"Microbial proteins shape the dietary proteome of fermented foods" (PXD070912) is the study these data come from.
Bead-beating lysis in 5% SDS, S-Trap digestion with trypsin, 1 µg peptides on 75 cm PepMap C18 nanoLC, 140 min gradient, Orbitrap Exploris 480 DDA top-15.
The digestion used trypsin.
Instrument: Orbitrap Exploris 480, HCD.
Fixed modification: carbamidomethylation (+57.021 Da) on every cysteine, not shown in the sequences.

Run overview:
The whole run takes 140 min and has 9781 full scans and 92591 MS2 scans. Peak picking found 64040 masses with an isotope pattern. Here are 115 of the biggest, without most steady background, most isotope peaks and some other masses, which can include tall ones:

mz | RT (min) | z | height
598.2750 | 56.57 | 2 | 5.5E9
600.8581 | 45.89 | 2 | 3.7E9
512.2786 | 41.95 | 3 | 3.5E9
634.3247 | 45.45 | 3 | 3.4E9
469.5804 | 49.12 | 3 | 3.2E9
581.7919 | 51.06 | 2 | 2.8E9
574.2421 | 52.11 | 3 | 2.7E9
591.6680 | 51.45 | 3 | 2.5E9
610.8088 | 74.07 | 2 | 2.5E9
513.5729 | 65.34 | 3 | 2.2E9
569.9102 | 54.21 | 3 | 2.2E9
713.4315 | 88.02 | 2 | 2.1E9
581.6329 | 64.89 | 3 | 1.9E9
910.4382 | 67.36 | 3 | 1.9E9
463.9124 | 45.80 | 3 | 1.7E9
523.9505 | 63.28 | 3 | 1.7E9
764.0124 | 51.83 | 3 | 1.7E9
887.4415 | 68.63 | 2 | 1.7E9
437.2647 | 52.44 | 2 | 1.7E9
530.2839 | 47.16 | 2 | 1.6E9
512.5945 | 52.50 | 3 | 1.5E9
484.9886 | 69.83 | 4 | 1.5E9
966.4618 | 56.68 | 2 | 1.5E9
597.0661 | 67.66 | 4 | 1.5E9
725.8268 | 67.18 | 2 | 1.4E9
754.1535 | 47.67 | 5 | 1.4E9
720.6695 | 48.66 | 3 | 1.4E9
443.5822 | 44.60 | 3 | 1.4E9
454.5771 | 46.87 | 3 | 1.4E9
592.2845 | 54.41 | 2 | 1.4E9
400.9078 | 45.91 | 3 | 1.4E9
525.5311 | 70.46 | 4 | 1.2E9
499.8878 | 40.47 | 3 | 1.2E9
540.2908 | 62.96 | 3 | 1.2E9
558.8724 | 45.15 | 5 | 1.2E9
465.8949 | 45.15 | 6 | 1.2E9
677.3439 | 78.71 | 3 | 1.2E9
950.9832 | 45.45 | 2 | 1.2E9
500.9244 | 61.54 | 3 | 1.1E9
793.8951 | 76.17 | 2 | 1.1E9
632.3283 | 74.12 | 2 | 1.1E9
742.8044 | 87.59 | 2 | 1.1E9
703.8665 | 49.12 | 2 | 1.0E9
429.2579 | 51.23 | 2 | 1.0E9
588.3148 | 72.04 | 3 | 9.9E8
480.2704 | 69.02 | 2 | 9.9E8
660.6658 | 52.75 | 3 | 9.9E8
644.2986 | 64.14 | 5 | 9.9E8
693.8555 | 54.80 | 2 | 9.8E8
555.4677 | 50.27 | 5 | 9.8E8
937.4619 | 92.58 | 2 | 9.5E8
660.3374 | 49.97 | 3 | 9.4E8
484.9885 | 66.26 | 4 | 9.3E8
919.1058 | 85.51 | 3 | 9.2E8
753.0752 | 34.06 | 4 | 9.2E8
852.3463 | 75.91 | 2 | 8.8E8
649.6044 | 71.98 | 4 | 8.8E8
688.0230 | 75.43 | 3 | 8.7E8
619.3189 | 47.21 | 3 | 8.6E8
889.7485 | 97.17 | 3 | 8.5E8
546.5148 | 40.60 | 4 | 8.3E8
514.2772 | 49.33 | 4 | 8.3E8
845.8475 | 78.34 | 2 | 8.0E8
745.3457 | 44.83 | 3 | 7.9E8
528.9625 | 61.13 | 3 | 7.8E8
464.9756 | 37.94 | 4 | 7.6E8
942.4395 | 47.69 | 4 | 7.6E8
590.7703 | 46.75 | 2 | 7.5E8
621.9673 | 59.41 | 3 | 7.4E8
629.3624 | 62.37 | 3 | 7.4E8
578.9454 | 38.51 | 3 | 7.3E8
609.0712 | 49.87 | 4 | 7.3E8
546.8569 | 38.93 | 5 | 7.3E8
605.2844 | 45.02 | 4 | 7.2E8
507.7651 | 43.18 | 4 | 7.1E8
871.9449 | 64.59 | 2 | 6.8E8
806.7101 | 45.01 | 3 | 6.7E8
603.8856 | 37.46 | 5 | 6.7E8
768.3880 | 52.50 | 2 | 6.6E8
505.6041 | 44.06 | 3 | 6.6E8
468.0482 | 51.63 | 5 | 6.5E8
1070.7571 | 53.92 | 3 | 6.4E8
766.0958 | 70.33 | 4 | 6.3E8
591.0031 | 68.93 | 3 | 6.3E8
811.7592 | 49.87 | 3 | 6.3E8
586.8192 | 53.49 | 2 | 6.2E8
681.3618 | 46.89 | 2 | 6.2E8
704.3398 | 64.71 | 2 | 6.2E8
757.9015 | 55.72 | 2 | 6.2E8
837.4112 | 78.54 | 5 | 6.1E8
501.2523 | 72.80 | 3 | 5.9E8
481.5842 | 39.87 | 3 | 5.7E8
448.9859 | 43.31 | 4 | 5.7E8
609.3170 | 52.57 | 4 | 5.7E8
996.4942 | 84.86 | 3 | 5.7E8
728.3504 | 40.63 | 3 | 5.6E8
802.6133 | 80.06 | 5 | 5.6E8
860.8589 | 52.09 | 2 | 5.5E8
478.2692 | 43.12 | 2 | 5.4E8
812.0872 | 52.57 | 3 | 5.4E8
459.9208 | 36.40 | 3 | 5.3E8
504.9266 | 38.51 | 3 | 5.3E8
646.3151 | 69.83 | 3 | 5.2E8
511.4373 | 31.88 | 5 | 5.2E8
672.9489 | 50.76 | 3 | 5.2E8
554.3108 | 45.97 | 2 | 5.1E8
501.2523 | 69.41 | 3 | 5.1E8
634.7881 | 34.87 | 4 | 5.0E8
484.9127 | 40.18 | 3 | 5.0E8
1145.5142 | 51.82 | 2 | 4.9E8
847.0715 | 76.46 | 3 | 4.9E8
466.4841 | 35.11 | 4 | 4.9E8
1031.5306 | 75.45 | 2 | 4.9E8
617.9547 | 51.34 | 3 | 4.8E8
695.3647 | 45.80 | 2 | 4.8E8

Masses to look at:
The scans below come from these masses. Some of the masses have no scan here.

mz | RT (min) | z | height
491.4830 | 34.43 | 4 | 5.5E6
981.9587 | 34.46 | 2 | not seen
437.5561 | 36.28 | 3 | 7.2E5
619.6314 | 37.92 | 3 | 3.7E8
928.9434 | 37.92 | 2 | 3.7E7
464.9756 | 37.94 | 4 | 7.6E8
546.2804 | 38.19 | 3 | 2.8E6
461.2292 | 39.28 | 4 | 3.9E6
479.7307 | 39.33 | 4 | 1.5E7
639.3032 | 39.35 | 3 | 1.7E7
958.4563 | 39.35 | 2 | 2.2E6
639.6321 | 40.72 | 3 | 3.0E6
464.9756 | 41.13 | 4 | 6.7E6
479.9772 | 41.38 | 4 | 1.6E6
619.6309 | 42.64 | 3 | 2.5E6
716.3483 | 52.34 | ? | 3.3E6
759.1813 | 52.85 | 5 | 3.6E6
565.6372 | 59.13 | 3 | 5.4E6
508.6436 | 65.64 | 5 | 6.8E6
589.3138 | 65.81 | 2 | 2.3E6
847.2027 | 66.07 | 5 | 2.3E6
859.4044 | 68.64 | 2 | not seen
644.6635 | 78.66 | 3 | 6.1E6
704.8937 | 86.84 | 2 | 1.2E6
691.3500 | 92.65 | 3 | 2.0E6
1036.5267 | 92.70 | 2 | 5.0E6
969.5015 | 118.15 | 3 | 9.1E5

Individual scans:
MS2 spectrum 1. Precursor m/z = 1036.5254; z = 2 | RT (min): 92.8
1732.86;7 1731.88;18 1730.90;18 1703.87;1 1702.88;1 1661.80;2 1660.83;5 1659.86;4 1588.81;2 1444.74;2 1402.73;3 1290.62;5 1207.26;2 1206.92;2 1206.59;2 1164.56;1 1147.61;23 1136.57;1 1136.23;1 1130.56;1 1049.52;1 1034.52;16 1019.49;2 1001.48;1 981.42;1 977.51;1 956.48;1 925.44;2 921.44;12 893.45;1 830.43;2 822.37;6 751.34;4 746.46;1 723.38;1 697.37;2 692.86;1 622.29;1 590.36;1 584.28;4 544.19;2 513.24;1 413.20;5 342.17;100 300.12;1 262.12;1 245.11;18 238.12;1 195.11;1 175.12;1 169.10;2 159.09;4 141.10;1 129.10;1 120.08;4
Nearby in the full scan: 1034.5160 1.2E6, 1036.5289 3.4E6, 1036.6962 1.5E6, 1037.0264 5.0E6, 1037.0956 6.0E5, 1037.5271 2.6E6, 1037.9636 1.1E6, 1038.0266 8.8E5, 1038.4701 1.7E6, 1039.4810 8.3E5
Peak annotations:
245.11	y2
342.17	y3
413.20	y4
925.44	y9
622.29	b6
751.34	b7
822.37	b8
921.44	b9
1034.52	b10
1147.61	b11
1402.73	b14
1588.81	b15
1659.86	b16
830.43	b16^2
1730.90	b17
692.86	b14-18^2
893.45	a9
1702.88	a17
141.10	AP-28 internal
169.10	AP internal
195.11	PP internal
513.24	PSAWA internal
584.28	PSAWAA internal
159.09	imm(W)
1703.87	a17 isotope
Likeliest peptide: AVDAQHEAVILPSAWAAPPE [near certain, 99%]

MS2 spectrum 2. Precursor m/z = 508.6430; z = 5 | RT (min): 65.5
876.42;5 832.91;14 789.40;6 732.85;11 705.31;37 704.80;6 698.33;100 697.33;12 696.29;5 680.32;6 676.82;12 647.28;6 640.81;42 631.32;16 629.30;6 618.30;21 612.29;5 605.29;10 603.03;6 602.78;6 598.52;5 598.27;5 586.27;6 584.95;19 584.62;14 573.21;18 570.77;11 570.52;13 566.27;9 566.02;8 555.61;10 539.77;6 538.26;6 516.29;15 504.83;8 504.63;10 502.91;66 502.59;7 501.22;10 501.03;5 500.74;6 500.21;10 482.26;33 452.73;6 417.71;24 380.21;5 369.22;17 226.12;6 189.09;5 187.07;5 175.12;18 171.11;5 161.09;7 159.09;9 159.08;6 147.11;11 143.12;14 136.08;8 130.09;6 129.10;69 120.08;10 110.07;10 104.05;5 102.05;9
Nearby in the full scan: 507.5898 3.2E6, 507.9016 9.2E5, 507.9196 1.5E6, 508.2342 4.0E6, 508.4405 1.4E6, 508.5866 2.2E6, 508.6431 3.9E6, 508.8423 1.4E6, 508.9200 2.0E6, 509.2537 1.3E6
Peak annotations:
147.11	y1
417.71	y6^2
697.33	y11^2
732.85	y12^2
789.40	y13^2
832.91	y14^2
555.61	y14^3
876.42	y15^2
584.62	y15^3
618.30	y16^3
573.21	b6
130.09	y1-17
129.10	a2
102.05	imm(E)
110.07	imm(H)
159.09	imm(W)
584.95	y15^3 isotope
Likeliest peptide: VGDADDITSSLAHAHVDWRETDK isolated at M+1 [very likely, 90%]

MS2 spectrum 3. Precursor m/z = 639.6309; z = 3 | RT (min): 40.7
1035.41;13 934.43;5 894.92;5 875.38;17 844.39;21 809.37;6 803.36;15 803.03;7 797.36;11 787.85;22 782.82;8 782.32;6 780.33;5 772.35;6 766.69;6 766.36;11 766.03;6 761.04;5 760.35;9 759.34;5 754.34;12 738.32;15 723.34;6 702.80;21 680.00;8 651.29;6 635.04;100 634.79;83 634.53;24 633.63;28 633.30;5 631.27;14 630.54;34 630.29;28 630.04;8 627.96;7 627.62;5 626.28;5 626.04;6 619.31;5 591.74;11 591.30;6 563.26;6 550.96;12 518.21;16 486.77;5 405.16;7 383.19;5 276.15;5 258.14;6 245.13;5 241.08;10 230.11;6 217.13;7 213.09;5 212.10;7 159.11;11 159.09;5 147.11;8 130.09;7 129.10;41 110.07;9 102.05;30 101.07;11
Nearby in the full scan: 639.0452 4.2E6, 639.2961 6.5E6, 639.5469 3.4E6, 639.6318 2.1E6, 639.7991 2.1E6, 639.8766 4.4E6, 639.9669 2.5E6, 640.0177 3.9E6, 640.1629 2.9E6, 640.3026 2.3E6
Peak annotations:
702.80	y11^2
759.34	y12^2
787.85	y13^2
844.39	y14^2
894.92	y15^2
230.11	b2
591.30	y4-18
212.10	b2-18
213.09	b2-17
383.19	b4-17
934.43	b9-17
101.07	a1
633.63	precursor-18^3
102.05	imm(E)
110.07	imm(H)
Likeliest peptide: QTLGLGEHDQDNRRN(deam)Y [toss-up, 45%]; alternatively QTLGLGEHDQDN(deam)RRNY [long shot, 35%]; alternatively QTLGLGEHDQ(deam)DNRRNY [long shot, 5%]
These differ only in where the modification sits.

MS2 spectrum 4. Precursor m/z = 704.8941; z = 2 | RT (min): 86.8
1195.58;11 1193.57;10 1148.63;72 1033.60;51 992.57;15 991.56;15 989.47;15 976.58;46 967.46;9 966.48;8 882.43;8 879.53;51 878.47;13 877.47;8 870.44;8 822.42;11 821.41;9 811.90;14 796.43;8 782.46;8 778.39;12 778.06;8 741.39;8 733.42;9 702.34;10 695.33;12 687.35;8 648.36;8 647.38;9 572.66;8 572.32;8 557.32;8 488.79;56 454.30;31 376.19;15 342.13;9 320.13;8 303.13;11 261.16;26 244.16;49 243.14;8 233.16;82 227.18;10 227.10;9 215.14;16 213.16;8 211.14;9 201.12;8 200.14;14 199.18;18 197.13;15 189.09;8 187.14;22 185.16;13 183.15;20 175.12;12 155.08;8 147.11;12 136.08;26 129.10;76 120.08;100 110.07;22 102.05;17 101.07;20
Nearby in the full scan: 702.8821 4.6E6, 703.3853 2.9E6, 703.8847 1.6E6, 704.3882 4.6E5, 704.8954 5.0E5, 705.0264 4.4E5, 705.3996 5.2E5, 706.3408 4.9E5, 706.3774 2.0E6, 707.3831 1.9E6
Peak annotations:
147.11	y1
244.16	y2
454.30	y4
879.53	y8
976.58	y9
488.79	y9^2
1033.60	y10
1148.63	y11
648.36	y12^2
261.16	b2
376.19	b3
129.10	y1-18
233.16	a2
155.08	GP internal
183.15	LP-28 internal
211.14	LP internal
320.13	FDG internal
120.08	imm(F)
Likeliest peptide: LFDGPPTNLPLPK [near certain, 99%]

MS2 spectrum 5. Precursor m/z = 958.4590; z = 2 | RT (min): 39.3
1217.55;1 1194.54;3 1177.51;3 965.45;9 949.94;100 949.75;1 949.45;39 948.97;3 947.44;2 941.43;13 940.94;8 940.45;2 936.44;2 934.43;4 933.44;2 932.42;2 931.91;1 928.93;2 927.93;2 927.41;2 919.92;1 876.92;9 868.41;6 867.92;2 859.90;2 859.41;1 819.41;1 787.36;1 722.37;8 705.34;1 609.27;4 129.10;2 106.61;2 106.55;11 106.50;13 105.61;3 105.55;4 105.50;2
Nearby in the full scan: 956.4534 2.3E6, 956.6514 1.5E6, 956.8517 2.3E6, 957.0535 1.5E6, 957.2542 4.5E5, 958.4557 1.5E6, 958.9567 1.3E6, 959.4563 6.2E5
Peak annotations:
722.37	y5
965.45	y7
1217.55	y9
609.27	y9^2
787.36	y13^2
1194.54	b11
867.92	b15^2
705.34	y5-17
947.44	y7-18
933.44	b9-18
934.43	b9-17
1177.51	b11-17
949.45	precursor-18^2
949.94	precursor-17^2
Likeliest peptide: QTLGLGEHDQDNRRNY [very likely, 90%]

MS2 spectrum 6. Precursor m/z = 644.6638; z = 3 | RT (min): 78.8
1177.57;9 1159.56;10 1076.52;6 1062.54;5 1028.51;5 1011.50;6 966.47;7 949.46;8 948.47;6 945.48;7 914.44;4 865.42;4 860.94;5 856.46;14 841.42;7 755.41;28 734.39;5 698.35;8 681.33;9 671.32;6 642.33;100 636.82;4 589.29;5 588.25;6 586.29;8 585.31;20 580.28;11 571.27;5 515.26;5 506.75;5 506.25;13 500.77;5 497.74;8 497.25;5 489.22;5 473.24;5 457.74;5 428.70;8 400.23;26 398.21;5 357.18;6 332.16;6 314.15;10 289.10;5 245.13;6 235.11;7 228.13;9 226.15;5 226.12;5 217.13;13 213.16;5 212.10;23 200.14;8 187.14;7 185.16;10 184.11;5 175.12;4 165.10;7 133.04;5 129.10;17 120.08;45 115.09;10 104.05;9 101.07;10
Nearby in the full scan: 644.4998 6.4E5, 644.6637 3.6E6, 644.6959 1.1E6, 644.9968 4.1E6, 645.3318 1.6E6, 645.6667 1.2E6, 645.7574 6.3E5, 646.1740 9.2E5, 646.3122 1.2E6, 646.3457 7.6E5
Peak annotations:
175.12	y1
400.23	y4
585.31	y6
642.33	y7
755.41	y8
856.46	y9
860.94	y16^2
212.10	b2
945.48	b8
473.24	b8^2
1076.52	b9
1177.57	b10
589.29	b10^2
1159.56	b10-18
580.28	b10-18^2
636.82	b11-18^2
184.11	a2
226.12	QP internal
226.15	PK internal
228.13	IGG internal
734.39	PKVFFD internal
101.07	imm(Q)
104.05	imm(M)
120.08	imm(F)
Likeliest peptide: PNPKVFFDMTIGGQPAGR [very likely, 90%]

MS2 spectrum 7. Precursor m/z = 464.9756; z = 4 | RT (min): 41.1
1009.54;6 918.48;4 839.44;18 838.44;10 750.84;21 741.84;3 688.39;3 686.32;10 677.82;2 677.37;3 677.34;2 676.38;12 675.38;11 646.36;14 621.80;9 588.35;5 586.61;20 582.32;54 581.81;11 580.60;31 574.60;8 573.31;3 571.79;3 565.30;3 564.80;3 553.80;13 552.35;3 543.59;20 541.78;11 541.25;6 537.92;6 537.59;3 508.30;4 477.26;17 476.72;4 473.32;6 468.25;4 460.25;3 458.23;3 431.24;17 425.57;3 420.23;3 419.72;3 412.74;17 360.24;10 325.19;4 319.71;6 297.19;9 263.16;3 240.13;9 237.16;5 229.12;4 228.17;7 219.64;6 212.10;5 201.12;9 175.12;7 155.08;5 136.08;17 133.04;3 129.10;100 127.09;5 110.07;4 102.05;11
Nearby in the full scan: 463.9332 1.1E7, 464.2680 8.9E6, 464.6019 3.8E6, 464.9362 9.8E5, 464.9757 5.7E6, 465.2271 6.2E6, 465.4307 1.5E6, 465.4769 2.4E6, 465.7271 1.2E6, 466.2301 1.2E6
Peak annotations:
175.12	y1
263.16	y4^2
319.71	y5^2
412.74	y7^2
477.26	y8^2
541.78	y9^2
621.80	y10^2
686.32	y11^2
750.84	y12^2
543.59	y13^3
586.61	y14^3
229.12	b2
508.30	y4-17
468.25	y8-18^2
741.84	y12-18^2
201.12	a2
102.05	imm(E)
133.04	imm(C(cam))
Likeliest peptide: VEKEECEEGEIPRPR [near certain, 99%]

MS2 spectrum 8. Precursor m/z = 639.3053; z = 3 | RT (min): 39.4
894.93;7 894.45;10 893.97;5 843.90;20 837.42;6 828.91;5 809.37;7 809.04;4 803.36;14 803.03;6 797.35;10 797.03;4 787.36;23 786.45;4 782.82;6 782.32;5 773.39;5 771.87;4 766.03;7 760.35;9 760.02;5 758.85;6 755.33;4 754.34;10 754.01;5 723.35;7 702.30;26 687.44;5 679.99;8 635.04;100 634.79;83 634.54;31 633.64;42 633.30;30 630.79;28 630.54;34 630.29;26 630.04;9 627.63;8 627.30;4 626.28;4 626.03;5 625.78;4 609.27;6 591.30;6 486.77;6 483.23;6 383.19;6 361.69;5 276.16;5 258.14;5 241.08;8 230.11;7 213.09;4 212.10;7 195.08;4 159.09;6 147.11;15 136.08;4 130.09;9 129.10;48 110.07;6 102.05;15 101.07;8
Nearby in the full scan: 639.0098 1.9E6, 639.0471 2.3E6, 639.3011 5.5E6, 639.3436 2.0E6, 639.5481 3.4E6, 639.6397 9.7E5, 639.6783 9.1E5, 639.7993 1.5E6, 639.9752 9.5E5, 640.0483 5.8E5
Peak annotations:
361.69	y5^2
483.23	y7^2
609.27	y9^2
702.30	y11^2
758.85	y12^2
787.36	y13^2
843.90	y14^2
230.11	b2
591.30	y4-17
212.10	b2-18
213.09	b2-17
383.19	b4-17
101.07	a1
633.30	precursor-18^3
102.05	imm(E)
110.07	imm(H)
136.08	imm(Y)
633.64	precursor-18^3 isotope
Likeliest peptide: QTLGLGEHDQDNRRNY [very likely, 90%]

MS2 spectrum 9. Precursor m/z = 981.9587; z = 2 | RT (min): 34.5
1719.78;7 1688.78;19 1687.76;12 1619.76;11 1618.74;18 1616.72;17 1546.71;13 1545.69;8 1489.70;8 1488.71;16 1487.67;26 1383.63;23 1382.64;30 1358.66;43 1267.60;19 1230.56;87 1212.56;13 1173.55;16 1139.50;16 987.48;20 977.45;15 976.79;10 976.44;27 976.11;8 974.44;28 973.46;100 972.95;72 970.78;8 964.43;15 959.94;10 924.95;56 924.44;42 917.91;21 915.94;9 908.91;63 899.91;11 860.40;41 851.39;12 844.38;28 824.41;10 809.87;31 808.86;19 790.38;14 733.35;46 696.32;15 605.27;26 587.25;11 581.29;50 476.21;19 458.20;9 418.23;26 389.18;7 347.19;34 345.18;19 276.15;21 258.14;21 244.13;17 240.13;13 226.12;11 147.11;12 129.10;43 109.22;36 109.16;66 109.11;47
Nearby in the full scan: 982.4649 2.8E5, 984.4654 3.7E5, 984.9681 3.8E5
Peak annotations:
147.11	y1
276.15	y2
347.19	y3
418.23	y4
581.29	y5
696.32	y6
824.41	y7
987.48	y8
1173.55	y10
1230.56	y11
1358.66	y12
1618.74	y14
809.87	y14^2
1719.78	y15
860.40	y15^2
924.44	y16^2
244.13	b2
345.18	b3
476.21	b4
605.27	b5
733.35	b6
790.38	b7
976.44	b9
1139.50	b10
1267.60	b11
1382.64	b12
1545.69	b13
1616.72	b14
808.86	b14^2
1687.76	b15
844.38	b15^2
908.91	b16^2
129.10	y1-18
258.14	y2-18
1212.56	y11-18
851.39	y15-18^2
915.94	y16-17^2
226.12	b2-18
458.20	b4-18
587.25	b5-18
899.91	b16-18^2
972.95	precursor-18^2
973.46	precursor-17^2
389.18	MEK internal
924.95	y16^2 isotope
1688.78	b15 isotope
Likeliest peptide: DKTMEKGGEYKDYAAEK [near certain, 99%]

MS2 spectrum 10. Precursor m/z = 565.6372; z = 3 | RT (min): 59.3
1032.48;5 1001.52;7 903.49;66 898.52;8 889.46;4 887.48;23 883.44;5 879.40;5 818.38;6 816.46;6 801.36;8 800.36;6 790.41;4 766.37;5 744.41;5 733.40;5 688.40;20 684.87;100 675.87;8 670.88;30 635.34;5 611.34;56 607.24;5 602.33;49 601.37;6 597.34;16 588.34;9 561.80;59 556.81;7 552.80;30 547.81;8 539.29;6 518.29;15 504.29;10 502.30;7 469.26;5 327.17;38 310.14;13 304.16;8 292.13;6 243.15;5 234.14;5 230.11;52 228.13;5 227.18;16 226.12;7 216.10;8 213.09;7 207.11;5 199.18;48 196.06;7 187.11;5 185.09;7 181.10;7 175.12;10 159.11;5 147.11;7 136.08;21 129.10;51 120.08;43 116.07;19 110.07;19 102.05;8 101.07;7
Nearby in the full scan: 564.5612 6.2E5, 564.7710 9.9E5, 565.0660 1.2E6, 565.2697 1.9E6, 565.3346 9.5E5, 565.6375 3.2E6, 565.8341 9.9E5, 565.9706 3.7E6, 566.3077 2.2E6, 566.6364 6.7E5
Peak annotations:
230.11	y2
327.17	y3
187.11	b2
518.29	b9^2
561.80	b10^2
611.34	b11^2
684.87	b12^2
733.40	b13^2
213.09	y2-17
310.14	y3-17
552.80	b10-18^2
602.33	b11-18^2
675.87	b12-18^2
159.11	a2
228.13	IN internal
101.07	imm(Q)
110.07	imm(H)
120.08	imm(F)
Likeliest peptide: VSSIRINQHSVFPPN [near certain, 99%]

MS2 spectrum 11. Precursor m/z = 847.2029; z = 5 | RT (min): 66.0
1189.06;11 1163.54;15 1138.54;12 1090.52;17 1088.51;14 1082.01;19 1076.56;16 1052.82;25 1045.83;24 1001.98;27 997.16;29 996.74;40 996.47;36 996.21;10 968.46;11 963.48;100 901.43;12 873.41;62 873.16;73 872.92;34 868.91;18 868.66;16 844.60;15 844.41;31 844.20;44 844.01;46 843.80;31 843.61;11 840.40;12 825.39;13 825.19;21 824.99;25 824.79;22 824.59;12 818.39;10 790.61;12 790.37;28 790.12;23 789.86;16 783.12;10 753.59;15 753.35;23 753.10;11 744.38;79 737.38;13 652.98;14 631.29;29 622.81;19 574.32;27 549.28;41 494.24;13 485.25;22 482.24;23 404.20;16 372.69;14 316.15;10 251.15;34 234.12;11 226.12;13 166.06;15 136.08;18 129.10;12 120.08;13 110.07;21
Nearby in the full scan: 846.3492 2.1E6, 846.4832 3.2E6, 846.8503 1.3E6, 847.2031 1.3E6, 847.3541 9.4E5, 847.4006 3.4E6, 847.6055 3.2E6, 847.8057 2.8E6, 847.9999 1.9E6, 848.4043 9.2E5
Peak annotations:
574.32	y5
737.38	y6
963.48	y8
482.24	y8^2
1076.56	y9
1001.98	y18^2
1138.54	y20^2
1189.06	y21^2
1045.83	y28^3
1088.51	y29^3
1163.54	y31^3
824.59	y36^5
251.15	b2
494.24	b4
631.29	b5
316.15	b5^2
744.38	b6
372.69	b6^2
485.25	b8^2
549.28	b9^2
622.81	b10^2
652.98	b17^3
1052.82	b28^3
1090.52	b29^3
129.10	y1-18
901.43	y16-17^2
843.61	precursor-18^5
843.80	precursor-17^5
226.12	PQ internal
404.20	QQF internal
110.07	imm(H)
120.08	imm(F)
136.08	imm(Y)
824.79	y36^5 isotope
824.99	y36^5 2nd isotope
825.19	y36^5 3rd isotope
844.01	precursor-17^5 isotope
844.20	precursor-17^5 2nd isotope
844.41	precursor-17^5 3rd isotope
Likeliest peptide: IHDQHLPQQFSTNATHTICPSAGSHDQFLPEYPTQTK [very likely, 90%]

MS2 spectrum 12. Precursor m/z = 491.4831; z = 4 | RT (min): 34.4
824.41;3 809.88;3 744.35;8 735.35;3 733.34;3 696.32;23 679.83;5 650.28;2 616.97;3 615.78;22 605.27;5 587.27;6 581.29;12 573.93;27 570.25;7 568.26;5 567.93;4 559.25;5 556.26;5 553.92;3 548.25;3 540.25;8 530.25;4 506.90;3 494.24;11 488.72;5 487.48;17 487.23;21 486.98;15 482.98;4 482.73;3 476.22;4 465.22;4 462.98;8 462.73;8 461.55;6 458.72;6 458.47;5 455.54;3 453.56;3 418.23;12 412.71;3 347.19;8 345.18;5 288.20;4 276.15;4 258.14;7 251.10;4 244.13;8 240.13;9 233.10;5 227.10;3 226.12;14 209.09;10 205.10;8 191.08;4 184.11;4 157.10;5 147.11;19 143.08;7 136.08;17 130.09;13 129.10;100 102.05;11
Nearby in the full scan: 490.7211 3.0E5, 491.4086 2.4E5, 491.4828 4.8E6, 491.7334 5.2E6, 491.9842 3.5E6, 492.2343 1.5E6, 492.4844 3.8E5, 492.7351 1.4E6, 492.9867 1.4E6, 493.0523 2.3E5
Same neutral mass as scan 9, in a different charge state and at about the same time. Shared peaks include scan 9's y1, y2, y3, y4, y5, y6, y7 and y14^2.
Peak annotations:
147.11	y1
276.15	y2
347.19	y3
418.23	y4
581.29	y5
696.32	y6
824.41	y7
412.71	y7^2
494.24	y8^2
587.27	y10^2
615.78	y11^2
679.83	y12^2
453.56	y12^3
744.35	y13^2
809.88	y14^2
540.25	y14^3
573.93	y15^3
462.73	y16^4
244.13	b2
345.18	b3
476.22	b4
605.27	b5
488.72	b9^2
570.25	b10^2
461.55	b12^3
129.10	y1-18
130.09	y1-17
258.14	y2-18
735.35	y13-18^2
226.12	b2-18
227.10	b2-17
486.98	precursor-18^4
487.23	precursor-17^4
143.08	AA internal
205.10	TM-28 internal
233.10	TM internal
102.05	imm(E)
136.08	imm(Y)
462.98	y16^4 isotope
487.48	precursor-17^4 isotope
Likeliest peptide: DKTMEKGGEYKDYAAEK [near certain, 99%]

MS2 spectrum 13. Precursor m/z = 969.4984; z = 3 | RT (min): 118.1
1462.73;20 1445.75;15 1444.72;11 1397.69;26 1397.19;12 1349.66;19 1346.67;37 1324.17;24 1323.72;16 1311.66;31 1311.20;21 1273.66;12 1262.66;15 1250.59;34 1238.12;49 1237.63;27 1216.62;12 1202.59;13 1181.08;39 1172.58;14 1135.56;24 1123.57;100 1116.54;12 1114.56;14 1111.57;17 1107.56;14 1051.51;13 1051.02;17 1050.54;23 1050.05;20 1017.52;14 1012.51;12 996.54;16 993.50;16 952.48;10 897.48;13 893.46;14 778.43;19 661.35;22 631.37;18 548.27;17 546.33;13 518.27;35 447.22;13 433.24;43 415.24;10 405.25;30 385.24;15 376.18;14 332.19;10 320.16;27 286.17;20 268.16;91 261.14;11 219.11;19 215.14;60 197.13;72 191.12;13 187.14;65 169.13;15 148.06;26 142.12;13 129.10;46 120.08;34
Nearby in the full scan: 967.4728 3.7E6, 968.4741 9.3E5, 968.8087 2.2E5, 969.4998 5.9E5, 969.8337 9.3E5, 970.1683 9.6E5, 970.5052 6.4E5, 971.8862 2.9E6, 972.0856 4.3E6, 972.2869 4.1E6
Peak annotations:
148.06	y1
261.14	y2
518.27	y4
631.37	y5
778.43	y6
893.46	y7
1135.56	y9
1250.59	y10
1349.66	y11
1462.73	y12
1017.52	y17^2
1123.57	y19^2
1181.08	y20^2
1237.63	y21^2
1346.67	y23^2
1397.19	y24^2
215.14	b2
286.17	b3
433.24	b4
546.33	b5
661.35	b6
1116.54	b10
1444.72	b13
1114.56	y19-18^2
1172.58	y20-17^2
197.13	b2-18
268.16	b3-18
415.24	b4-18
187.14	a2
405.25	a4
191.12	AF-28 internal
219.11	AF internal
320.16	TAF internal
332.19	AFL internal
376.18	FLD internal
447.22	AFLD internal
120.08	imm(F)
1238.12	y21^2 isotope
1397.69	y24^2 isotope
Likeliest peptide: ITAFLDPDGWKTVLVDNQDFLKELE [near certain, 99%]

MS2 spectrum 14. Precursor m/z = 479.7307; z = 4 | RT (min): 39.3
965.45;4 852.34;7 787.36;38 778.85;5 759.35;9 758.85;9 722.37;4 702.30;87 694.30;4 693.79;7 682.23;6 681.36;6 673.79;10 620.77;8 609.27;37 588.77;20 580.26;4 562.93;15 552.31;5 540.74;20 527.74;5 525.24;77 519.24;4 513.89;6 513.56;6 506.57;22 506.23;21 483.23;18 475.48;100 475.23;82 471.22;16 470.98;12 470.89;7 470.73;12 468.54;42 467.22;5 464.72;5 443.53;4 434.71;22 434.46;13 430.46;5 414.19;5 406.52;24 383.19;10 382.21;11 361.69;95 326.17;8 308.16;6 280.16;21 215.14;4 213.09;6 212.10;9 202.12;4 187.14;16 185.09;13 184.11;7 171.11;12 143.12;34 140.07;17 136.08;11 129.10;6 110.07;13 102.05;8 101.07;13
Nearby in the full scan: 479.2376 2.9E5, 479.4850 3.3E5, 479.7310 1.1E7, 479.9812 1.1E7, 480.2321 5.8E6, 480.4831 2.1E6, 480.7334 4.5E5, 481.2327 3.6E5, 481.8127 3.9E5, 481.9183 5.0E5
The same neutral mass as scan 8, in a different charge state and at about the same time. The peaks in common include that scan's y5^2, y7^2, y9^2, y11^2, y12^2 and y13^2.
Peak annotations:
722.37	y5
361.69	y5^2
965.45	y7
483.23	y7^2
540.74	y8^2
609.27	y9^2
406.52	y9^3
673.79	y10^2
702.30	y11^2
468.54	y11^3
758.85	y12^2
506.23	y12^3
787.36	y13^2
525.24	y13^3
562.93	y14^3
693.79	y11-17^2
778.85	y13-17^2
212.10	b2-18
213.09	b2-17
326.17	b3-17
382.21	b4-18
383.19	b4-17
552.31	b6-18
681.36	b7-18
467.22	b9-18^2
588.77	b11-18^2
101.07	a1
202.12	a2
475.23	precursor-18^4
475.48	precursor-17^4
143.12	LG-28 internal
171.11	LG internal
187.14	TL-28 internal
215.14	TL internal
102.05	imm(E)
110.07	imm(H)
136.08	imm(Y)
506.57	y12^3 isotope
759.35	y12^2 isotope
Likeliest peptide: QTLGLGEHDQDNRRNY [near certain, 99%]

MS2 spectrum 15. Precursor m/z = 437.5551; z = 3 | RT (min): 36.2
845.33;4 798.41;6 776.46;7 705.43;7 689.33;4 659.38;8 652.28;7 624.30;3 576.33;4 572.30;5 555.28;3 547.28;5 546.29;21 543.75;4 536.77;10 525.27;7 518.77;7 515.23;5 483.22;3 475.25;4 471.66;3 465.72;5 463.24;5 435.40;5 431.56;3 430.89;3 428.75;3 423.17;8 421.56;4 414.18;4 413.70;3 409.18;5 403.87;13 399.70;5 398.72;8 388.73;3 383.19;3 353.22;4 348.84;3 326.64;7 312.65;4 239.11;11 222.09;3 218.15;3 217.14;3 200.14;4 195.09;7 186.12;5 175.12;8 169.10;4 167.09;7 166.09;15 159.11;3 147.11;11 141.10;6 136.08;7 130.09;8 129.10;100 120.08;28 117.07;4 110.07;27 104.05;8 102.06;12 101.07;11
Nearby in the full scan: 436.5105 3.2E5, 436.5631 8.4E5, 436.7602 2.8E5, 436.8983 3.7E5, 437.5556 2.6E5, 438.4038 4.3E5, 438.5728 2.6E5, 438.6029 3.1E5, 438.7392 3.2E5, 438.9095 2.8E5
Peak annotations:
147.11	y1
218.15	y2
475.25	y4
546.29	y5
659.38	y6
398.72	y7^2
463.24	y8^2
536.77	y9^2
403.87	y10^3
239.11	b2
515.23	b4
652.28	b5
326.64	b5^2
383.19	b6^2
483.22	b8^2
129.10	y1-18
130.09	y1-17
200.14	y2-18
431.56	precursor-18^3
414.18	HFE internal
101.07	imm(Q)
102.06	imm(E)
110.07	imm(H)
120.08	imm(F)
Likeliest peptide: THFEHLAEQAK [near certain, 99%]

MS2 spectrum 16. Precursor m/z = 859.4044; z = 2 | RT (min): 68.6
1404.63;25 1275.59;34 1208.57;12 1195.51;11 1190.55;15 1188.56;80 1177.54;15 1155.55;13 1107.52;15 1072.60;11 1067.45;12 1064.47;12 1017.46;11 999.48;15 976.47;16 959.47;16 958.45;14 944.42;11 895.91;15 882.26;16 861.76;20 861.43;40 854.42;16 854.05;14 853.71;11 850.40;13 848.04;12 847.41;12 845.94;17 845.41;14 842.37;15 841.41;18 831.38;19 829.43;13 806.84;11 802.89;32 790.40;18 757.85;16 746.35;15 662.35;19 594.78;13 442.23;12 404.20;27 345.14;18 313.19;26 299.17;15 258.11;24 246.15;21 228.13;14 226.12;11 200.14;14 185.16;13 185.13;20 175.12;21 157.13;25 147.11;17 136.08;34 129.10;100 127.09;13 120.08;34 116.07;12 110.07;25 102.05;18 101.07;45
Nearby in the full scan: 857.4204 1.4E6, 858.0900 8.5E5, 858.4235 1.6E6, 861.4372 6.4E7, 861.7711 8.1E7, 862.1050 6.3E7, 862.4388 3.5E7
Peak annotations:
175.12	y1
246.15	y2
662.35	y6
790.40	y7
976.47	y8
1188.56	y10
594.78	y10^2
1275.59	y11
1404.63	y12
185.13	b2
313.19	b3
442.23	b4
958.45	y8-18
959.47	y8-17
757.85	y13-18^2
157.13	a2
850.40	precursor-17^2
345.14	QES internal
101.07	imm(Q)
102.05	imm(E)
Likeliest peptide: AIQESPN(deam)WQTLSDAR isolated at M+1 [very likely, 90%]

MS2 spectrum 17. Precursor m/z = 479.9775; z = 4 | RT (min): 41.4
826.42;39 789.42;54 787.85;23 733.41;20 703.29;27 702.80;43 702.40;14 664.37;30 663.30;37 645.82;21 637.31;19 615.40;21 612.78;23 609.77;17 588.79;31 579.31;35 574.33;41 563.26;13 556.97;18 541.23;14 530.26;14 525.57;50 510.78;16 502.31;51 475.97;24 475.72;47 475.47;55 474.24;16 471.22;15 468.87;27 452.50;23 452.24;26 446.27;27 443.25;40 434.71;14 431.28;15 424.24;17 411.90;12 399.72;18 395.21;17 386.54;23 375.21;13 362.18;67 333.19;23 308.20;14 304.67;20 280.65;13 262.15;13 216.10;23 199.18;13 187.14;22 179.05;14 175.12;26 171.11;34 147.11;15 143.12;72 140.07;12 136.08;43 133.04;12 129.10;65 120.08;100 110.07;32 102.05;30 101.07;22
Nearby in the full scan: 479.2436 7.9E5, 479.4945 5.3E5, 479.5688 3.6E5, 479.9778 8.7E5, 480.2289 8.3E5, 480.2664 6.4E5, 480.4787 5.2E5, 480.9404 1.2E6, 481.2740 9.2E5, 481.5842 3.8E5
Relative to scan 8, the neutral mass is about 0.99 Da heavier. Moved by the same mass, divided by the ion's charge: that scan's y5^2 to 362.18, y9^2 to 609.77, y11^2 to 702.80, y13^2 to 787.85.
Peak annotations:
304.67	y4^2
362.18	y5^2
541.23	y8^2
609.77	y9^2
702.80	y11^2
468.87	y11^3
787.85	y13^2
525.57	y13^3
563.26	y14^3
101.07	a1
475.47	precursor-18^4
475.72	precursor-17^4
102.05	imm(E)
110.07	imm(H)
136.08	imm(Y)
Likeliest peptide: QTLGLGEHDQDN(deam)RRNY [toss-up, 60%]; alternatively QTLGLGEHDQDNRRN(deam)Y [long shot, 10%]
These differ only in where the modification sits.

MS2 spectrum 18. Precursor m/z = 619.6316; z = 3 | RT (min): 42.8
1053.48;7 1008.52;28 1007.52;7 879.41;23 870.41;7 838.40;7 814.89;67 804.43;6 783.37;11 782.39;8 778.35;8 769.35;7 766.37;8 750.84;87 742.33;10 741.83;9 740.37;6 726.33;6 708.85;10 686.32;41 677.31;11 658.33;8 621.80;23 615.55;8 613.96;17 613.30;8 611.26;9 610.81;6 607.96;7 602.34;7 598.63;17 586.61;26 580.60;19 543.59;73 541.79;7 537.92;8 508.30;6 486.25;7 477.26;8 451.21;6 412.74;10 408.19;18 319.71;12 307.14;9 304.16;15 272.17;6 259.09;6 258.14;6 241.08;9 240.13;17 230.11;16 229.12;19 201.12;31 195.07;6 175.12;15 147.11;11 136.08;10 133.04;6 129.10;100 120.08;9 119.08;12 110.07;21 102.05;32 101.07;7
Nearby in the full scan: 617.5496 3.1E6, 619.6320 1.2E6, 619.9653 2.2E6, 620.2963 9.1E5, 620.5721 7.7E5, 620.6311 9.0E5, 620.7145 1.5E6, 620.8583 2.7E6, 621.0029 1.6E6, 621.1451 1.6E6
The same neutral mass as scan 7, at another charge, but 2 min later. The peaks in common include scan 7's y7^2, y8^2, y9^2, y10^2, y11^2, y12^2, y13^3 and y14^3.
Peak annotations:
175.12	y1
272.17	y2
319.71	y5^2
412.74	y7^2
477.26	y8^2
541.79	y9^2
621.80	y10^2
686.32	y11^2
750.84	y12^2
814.89	y13^2
543.59	y13^3
879.41	y14^2
586.61	y14^3
229.12	b2
486.25	b4
508.30	y4-17
677.31	y11-18^2
741.83	y12-18^2
742.33	y12-17^2
870.41	y14-18^2
201.12	a2
613.96	precursor-17^3
102.05	imm(E)
133.04	imm(C(cam))
Likeliest peptide: VEKEECEEGEIPRPR [near certain, 99%]

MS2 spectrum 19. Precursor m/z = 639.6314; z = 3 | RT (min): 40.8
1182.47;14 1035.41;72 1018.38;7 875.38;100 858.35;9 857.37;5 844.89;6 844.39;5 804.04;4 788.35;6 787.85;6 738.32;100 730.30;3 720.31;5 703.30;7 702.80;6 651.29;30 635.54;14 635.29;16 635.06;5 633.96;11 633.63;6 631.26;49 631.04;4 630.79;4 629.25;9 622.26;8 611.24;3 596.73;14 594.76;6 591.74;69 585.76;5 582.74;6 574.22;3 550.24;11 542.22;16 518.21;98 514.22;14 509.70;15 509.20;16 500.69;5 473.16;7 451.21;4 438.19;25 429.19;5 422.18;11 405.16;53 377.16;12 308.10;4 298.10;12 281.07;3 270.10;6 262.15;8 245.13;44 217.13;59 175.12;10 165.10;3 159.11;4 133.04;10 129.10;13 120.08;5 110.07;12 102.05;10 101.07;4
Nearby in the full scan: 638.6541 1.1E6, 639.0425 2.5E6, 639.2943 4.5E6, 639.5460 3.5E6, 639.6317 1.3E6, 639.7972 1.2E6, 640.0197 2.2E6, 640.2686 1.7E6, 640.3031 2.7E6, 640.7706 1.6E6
Peak annotations:
702.80	y11^2
787.85	y13^2
844.39	y14^2
101.07	a1
633.63	precursor-18^3
633.96	precursor-17^3
102.05	imm(E)
110.07	imm(H)
703.30	y11^2 isotope
788.35	y13^2 isotope
844.89	y14^2 isotope
Likeliest peptide: QTLGLGEHDQDNRRN(deam)Y [long shot, 20%]; alternatively QTLGLGEHDQ(deam)DNRRNY [long shot, 5%]
These differ only in where the modification sits.

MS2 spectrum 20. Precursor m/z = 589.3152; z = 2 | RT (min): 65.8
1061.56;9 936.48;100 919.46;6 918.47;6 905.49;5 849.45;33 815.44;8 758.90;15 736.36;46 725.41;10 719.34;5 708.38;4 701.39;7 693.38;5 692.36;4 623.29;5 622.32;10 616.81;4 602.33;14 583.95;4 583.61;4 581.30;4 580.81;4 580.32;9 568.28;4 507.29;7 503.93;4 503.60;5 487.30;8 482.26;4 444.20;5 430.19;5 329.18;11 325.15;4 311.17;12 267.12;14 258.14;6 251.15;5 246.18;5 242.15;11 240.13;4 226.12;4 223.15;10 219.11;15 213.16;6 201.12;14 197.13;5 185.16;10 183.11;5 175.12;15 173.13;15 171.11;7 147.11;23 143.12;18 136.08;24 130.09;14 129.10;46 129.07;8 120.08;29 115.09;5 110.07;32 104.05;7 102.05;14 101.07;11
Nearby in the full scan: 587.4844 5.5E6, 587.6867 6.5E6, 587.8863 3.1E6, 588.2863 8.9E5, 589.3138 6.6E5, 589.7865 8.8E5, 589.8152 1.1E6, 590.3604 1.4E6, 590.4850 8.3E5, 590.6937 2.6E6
Peak annotations:
147.11	y1
246.18	y2
507.29	y4
622.32	y5
736.36	y6
849.45	y7
936.48	y8
129.07	b2
242.15	b3
329.18	b4
129.10	y1-18
130.09	y1-17
719.34	y6-17
918.47	y8-18
919.46	y8-17
311.17	b4-18
101.07	a2
143.12	GI-28 internal
171.11	GI internal
173.13	IS-28 internal
183.11	IS-18 internal
201.12	IS internal
240.13	GIS-18 internal
258.14	GIS internal
430.19	SLND internal
120.08	imm(F)
Likeliest peptide: AGISLNDNFVK [near certain, 99%]

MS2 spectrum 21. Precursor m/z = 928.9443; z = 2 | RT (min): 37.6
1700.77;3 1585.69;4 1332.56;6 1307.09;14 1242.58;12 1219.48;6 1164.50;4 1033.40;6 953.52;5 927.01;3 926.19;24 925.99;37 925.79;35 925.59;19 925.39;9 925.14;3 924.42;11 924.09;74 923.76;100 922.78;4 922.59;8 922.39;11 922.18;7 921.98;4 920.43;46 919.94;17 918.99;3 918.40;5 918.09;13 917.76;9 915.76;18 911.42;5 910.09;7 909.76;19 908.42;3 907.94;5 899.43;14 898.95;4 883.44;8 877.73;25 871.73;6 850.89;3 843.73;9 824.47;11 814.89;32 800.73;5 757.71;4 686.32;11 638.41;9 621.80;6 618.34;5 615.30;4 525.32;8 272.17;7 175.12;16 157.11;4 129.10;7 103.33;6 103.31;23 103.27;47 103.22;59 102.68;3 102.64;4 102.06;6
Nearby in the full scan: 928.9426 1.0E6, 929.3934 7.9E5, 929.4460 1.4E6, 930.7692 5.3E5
Same neutral mass as scan 7, at another charge, but 3 min earlier. The peaks in common include scan 7's y1, y10^2 and y11^2.
Peak annotations:
175.12	y1
272.17	y2
525.32	y4
638.41	y5
824.47	y7
953.52	y8
1242.58	y10
621.80	y10^2
686.32	y11^2
814.89	y13^2
615.30	b5
1033.40	b8
1219.48	b10
1332.56	b11
157.11	y1-18
919.94	precursor-18^2
920.43	precursor-17^2
102.06	imm(E)
Likeliest peptide: VEKEECEEGEIPRPR [near certain, 99%]

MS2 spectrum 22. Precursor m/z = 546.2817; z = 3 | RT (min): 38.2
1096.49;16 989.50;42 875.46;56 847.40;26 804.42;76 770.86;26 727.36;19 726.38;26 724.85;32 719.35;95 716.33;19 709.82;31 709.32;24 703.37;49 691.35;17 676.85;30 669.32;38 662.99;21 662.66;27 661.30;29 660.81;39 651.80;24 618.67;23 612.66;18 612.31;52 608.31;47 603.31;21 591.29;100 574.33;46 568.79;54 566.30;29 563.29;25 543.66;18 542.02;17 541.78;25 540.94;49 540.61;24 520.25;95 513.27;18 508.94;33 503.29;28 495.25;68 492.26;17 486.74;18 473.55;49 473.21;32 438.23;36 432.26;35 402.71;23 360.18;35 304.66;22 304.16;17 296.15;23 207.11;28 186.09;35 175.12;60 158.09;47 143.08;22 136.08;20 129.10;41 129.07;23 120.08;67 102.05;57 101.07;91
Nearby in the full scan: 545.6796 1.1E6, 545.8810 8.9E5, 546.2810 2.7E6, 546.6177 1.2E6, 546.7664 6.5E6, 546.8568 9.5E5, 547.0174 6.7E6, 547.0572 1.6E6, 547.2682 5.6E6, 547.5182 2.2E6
Peak annotations:
175.12	y1
432.26	y4
1096.49	y10
676.85	y12^2
726.38	y13^2
186.09	b2
158.09	a2
540.61	precursor-17^3
102.05	imm(E)
120.08	imm(F)
Likeliest peptide: NAVKKFGTDEDGLSR [very likely, 90%]
Probable co-eluting peptide: YRAEAQQNSFNATEAAKER (4+, m/z 546.77): y2 304.16, y4 503.29, b4 520.25, y5 574.33, b5 591.29, y6 703.37, b6 719.35, y7 804.42, b7 847.40, y8 875.46, y9 989.50

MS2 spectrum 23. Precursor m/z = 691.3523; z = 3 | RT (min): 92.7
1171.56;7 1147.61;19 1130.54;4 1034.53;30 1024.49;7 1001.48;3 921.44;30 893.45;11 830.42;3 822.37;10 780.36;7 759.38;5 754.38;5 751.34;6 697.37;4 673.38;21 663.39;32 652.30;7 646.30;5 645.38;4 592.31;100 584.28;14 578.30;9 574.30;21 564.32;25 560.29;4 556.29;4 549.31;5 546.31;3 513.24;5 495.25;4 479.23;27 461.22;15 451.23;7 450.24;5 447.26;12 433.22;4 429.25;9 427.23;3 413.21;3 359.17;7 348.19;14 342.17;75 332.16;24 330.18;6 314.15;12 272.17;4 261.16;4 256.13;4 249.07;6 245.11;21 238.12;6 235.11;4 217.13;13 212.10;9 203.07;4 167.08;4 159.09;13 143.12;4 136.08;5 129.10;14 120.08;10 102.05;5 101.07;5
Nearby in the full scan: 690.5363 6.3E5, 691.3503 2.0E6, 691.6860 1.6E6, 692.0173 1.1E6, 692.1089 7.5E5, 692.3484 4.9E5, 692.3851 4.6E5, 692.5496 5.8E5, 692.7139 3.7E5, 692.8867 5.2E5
The same neutral mass as scan 1, in a different charge state and at about the same time. Recurring here: that scan's b8, b9, b10, b11, b16^2, y2, y3 and y4.
Peak annotations:
245.11	y2
342.17	y3
413.21	y4
751.34	b7
822.37	b8
921.44	b9
461.22	b9^2
1034.53	b10
1147.61	b11
574.30	b11^2
830.42	b16^2
652.30	y6-18
143.12	a2
893.45	a9
238.12	PSA-18 internal
256.13	PSA internal
584.28	PSAWAA internal
101.07	imm(Q)
102.05	imm(E)
159.09	imm(W)
Likeliest peptide: AVDAQHEAVILPSAWAAPPE [very likely, 90%]

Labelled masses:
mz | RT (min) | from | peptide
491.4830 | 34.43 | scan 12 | DKTMEKGGEYKDYAAEK
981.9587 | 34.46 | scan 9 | DKTMEKGGEYKDYAAEK
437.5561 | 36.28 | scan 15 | THFEHLAEQAK
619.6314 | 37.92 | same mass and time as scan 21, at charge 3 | VEKEECEEGEIPRPR
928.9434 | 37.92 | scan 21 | VEKEECEEGEIPRPR
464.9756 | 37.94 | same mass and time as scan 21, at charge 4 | VEKEECEEGEIPRPR
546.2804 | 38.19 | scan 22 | NAVKKFGTDEDGLSR
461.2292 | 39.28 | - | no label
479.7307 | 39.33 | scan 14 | QTLGLGEHDQDNRRNY
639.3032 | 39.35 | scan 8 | QTLGLGEHDQDNRRNY
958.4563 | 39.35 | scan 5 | QTLGLGEHDQDNRRNY
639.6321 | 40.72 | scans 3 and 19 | QTLGLGEHDQDNRRN(deam)Y (site uncertain)
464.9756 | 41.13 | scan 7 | VEKEECEEGEIPRPR
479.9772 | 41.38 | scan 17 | QTLGLGEHDQDN(deam)RRNY (uncertain)
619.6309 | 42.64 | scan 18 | VEKEECEEGEIPRPR
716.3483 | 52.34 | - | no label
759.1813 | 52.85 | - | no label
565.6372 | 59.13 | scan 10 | VSSIRINQHSVFPPN
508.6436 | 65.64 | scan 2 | VGDADDITSSLAHAHVDWRETDK isolated at M+1
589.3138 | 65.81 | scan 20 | AGISLNDNFVK
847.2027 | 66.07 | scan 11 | IHDQHLPQQFSTNATHTICPSAGSHDQFLPEYPTQTK
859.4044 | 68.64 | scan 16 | AIQESPN(deam)WQTLSDAR isolated at M+1
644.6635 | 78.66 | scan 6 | PNPKVFFDMTIGGQPAGR
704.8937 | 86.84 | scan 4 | LFDGPPTNLPLPK
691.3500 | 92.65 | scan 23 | AVDAQHEAVILPSAWAAPPE
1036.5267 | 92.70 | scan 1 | AVDAQHEAVILPSAWAAPPE
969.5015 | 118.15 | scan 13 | ITAFLDPDGWKTVLVDNQDFLKELE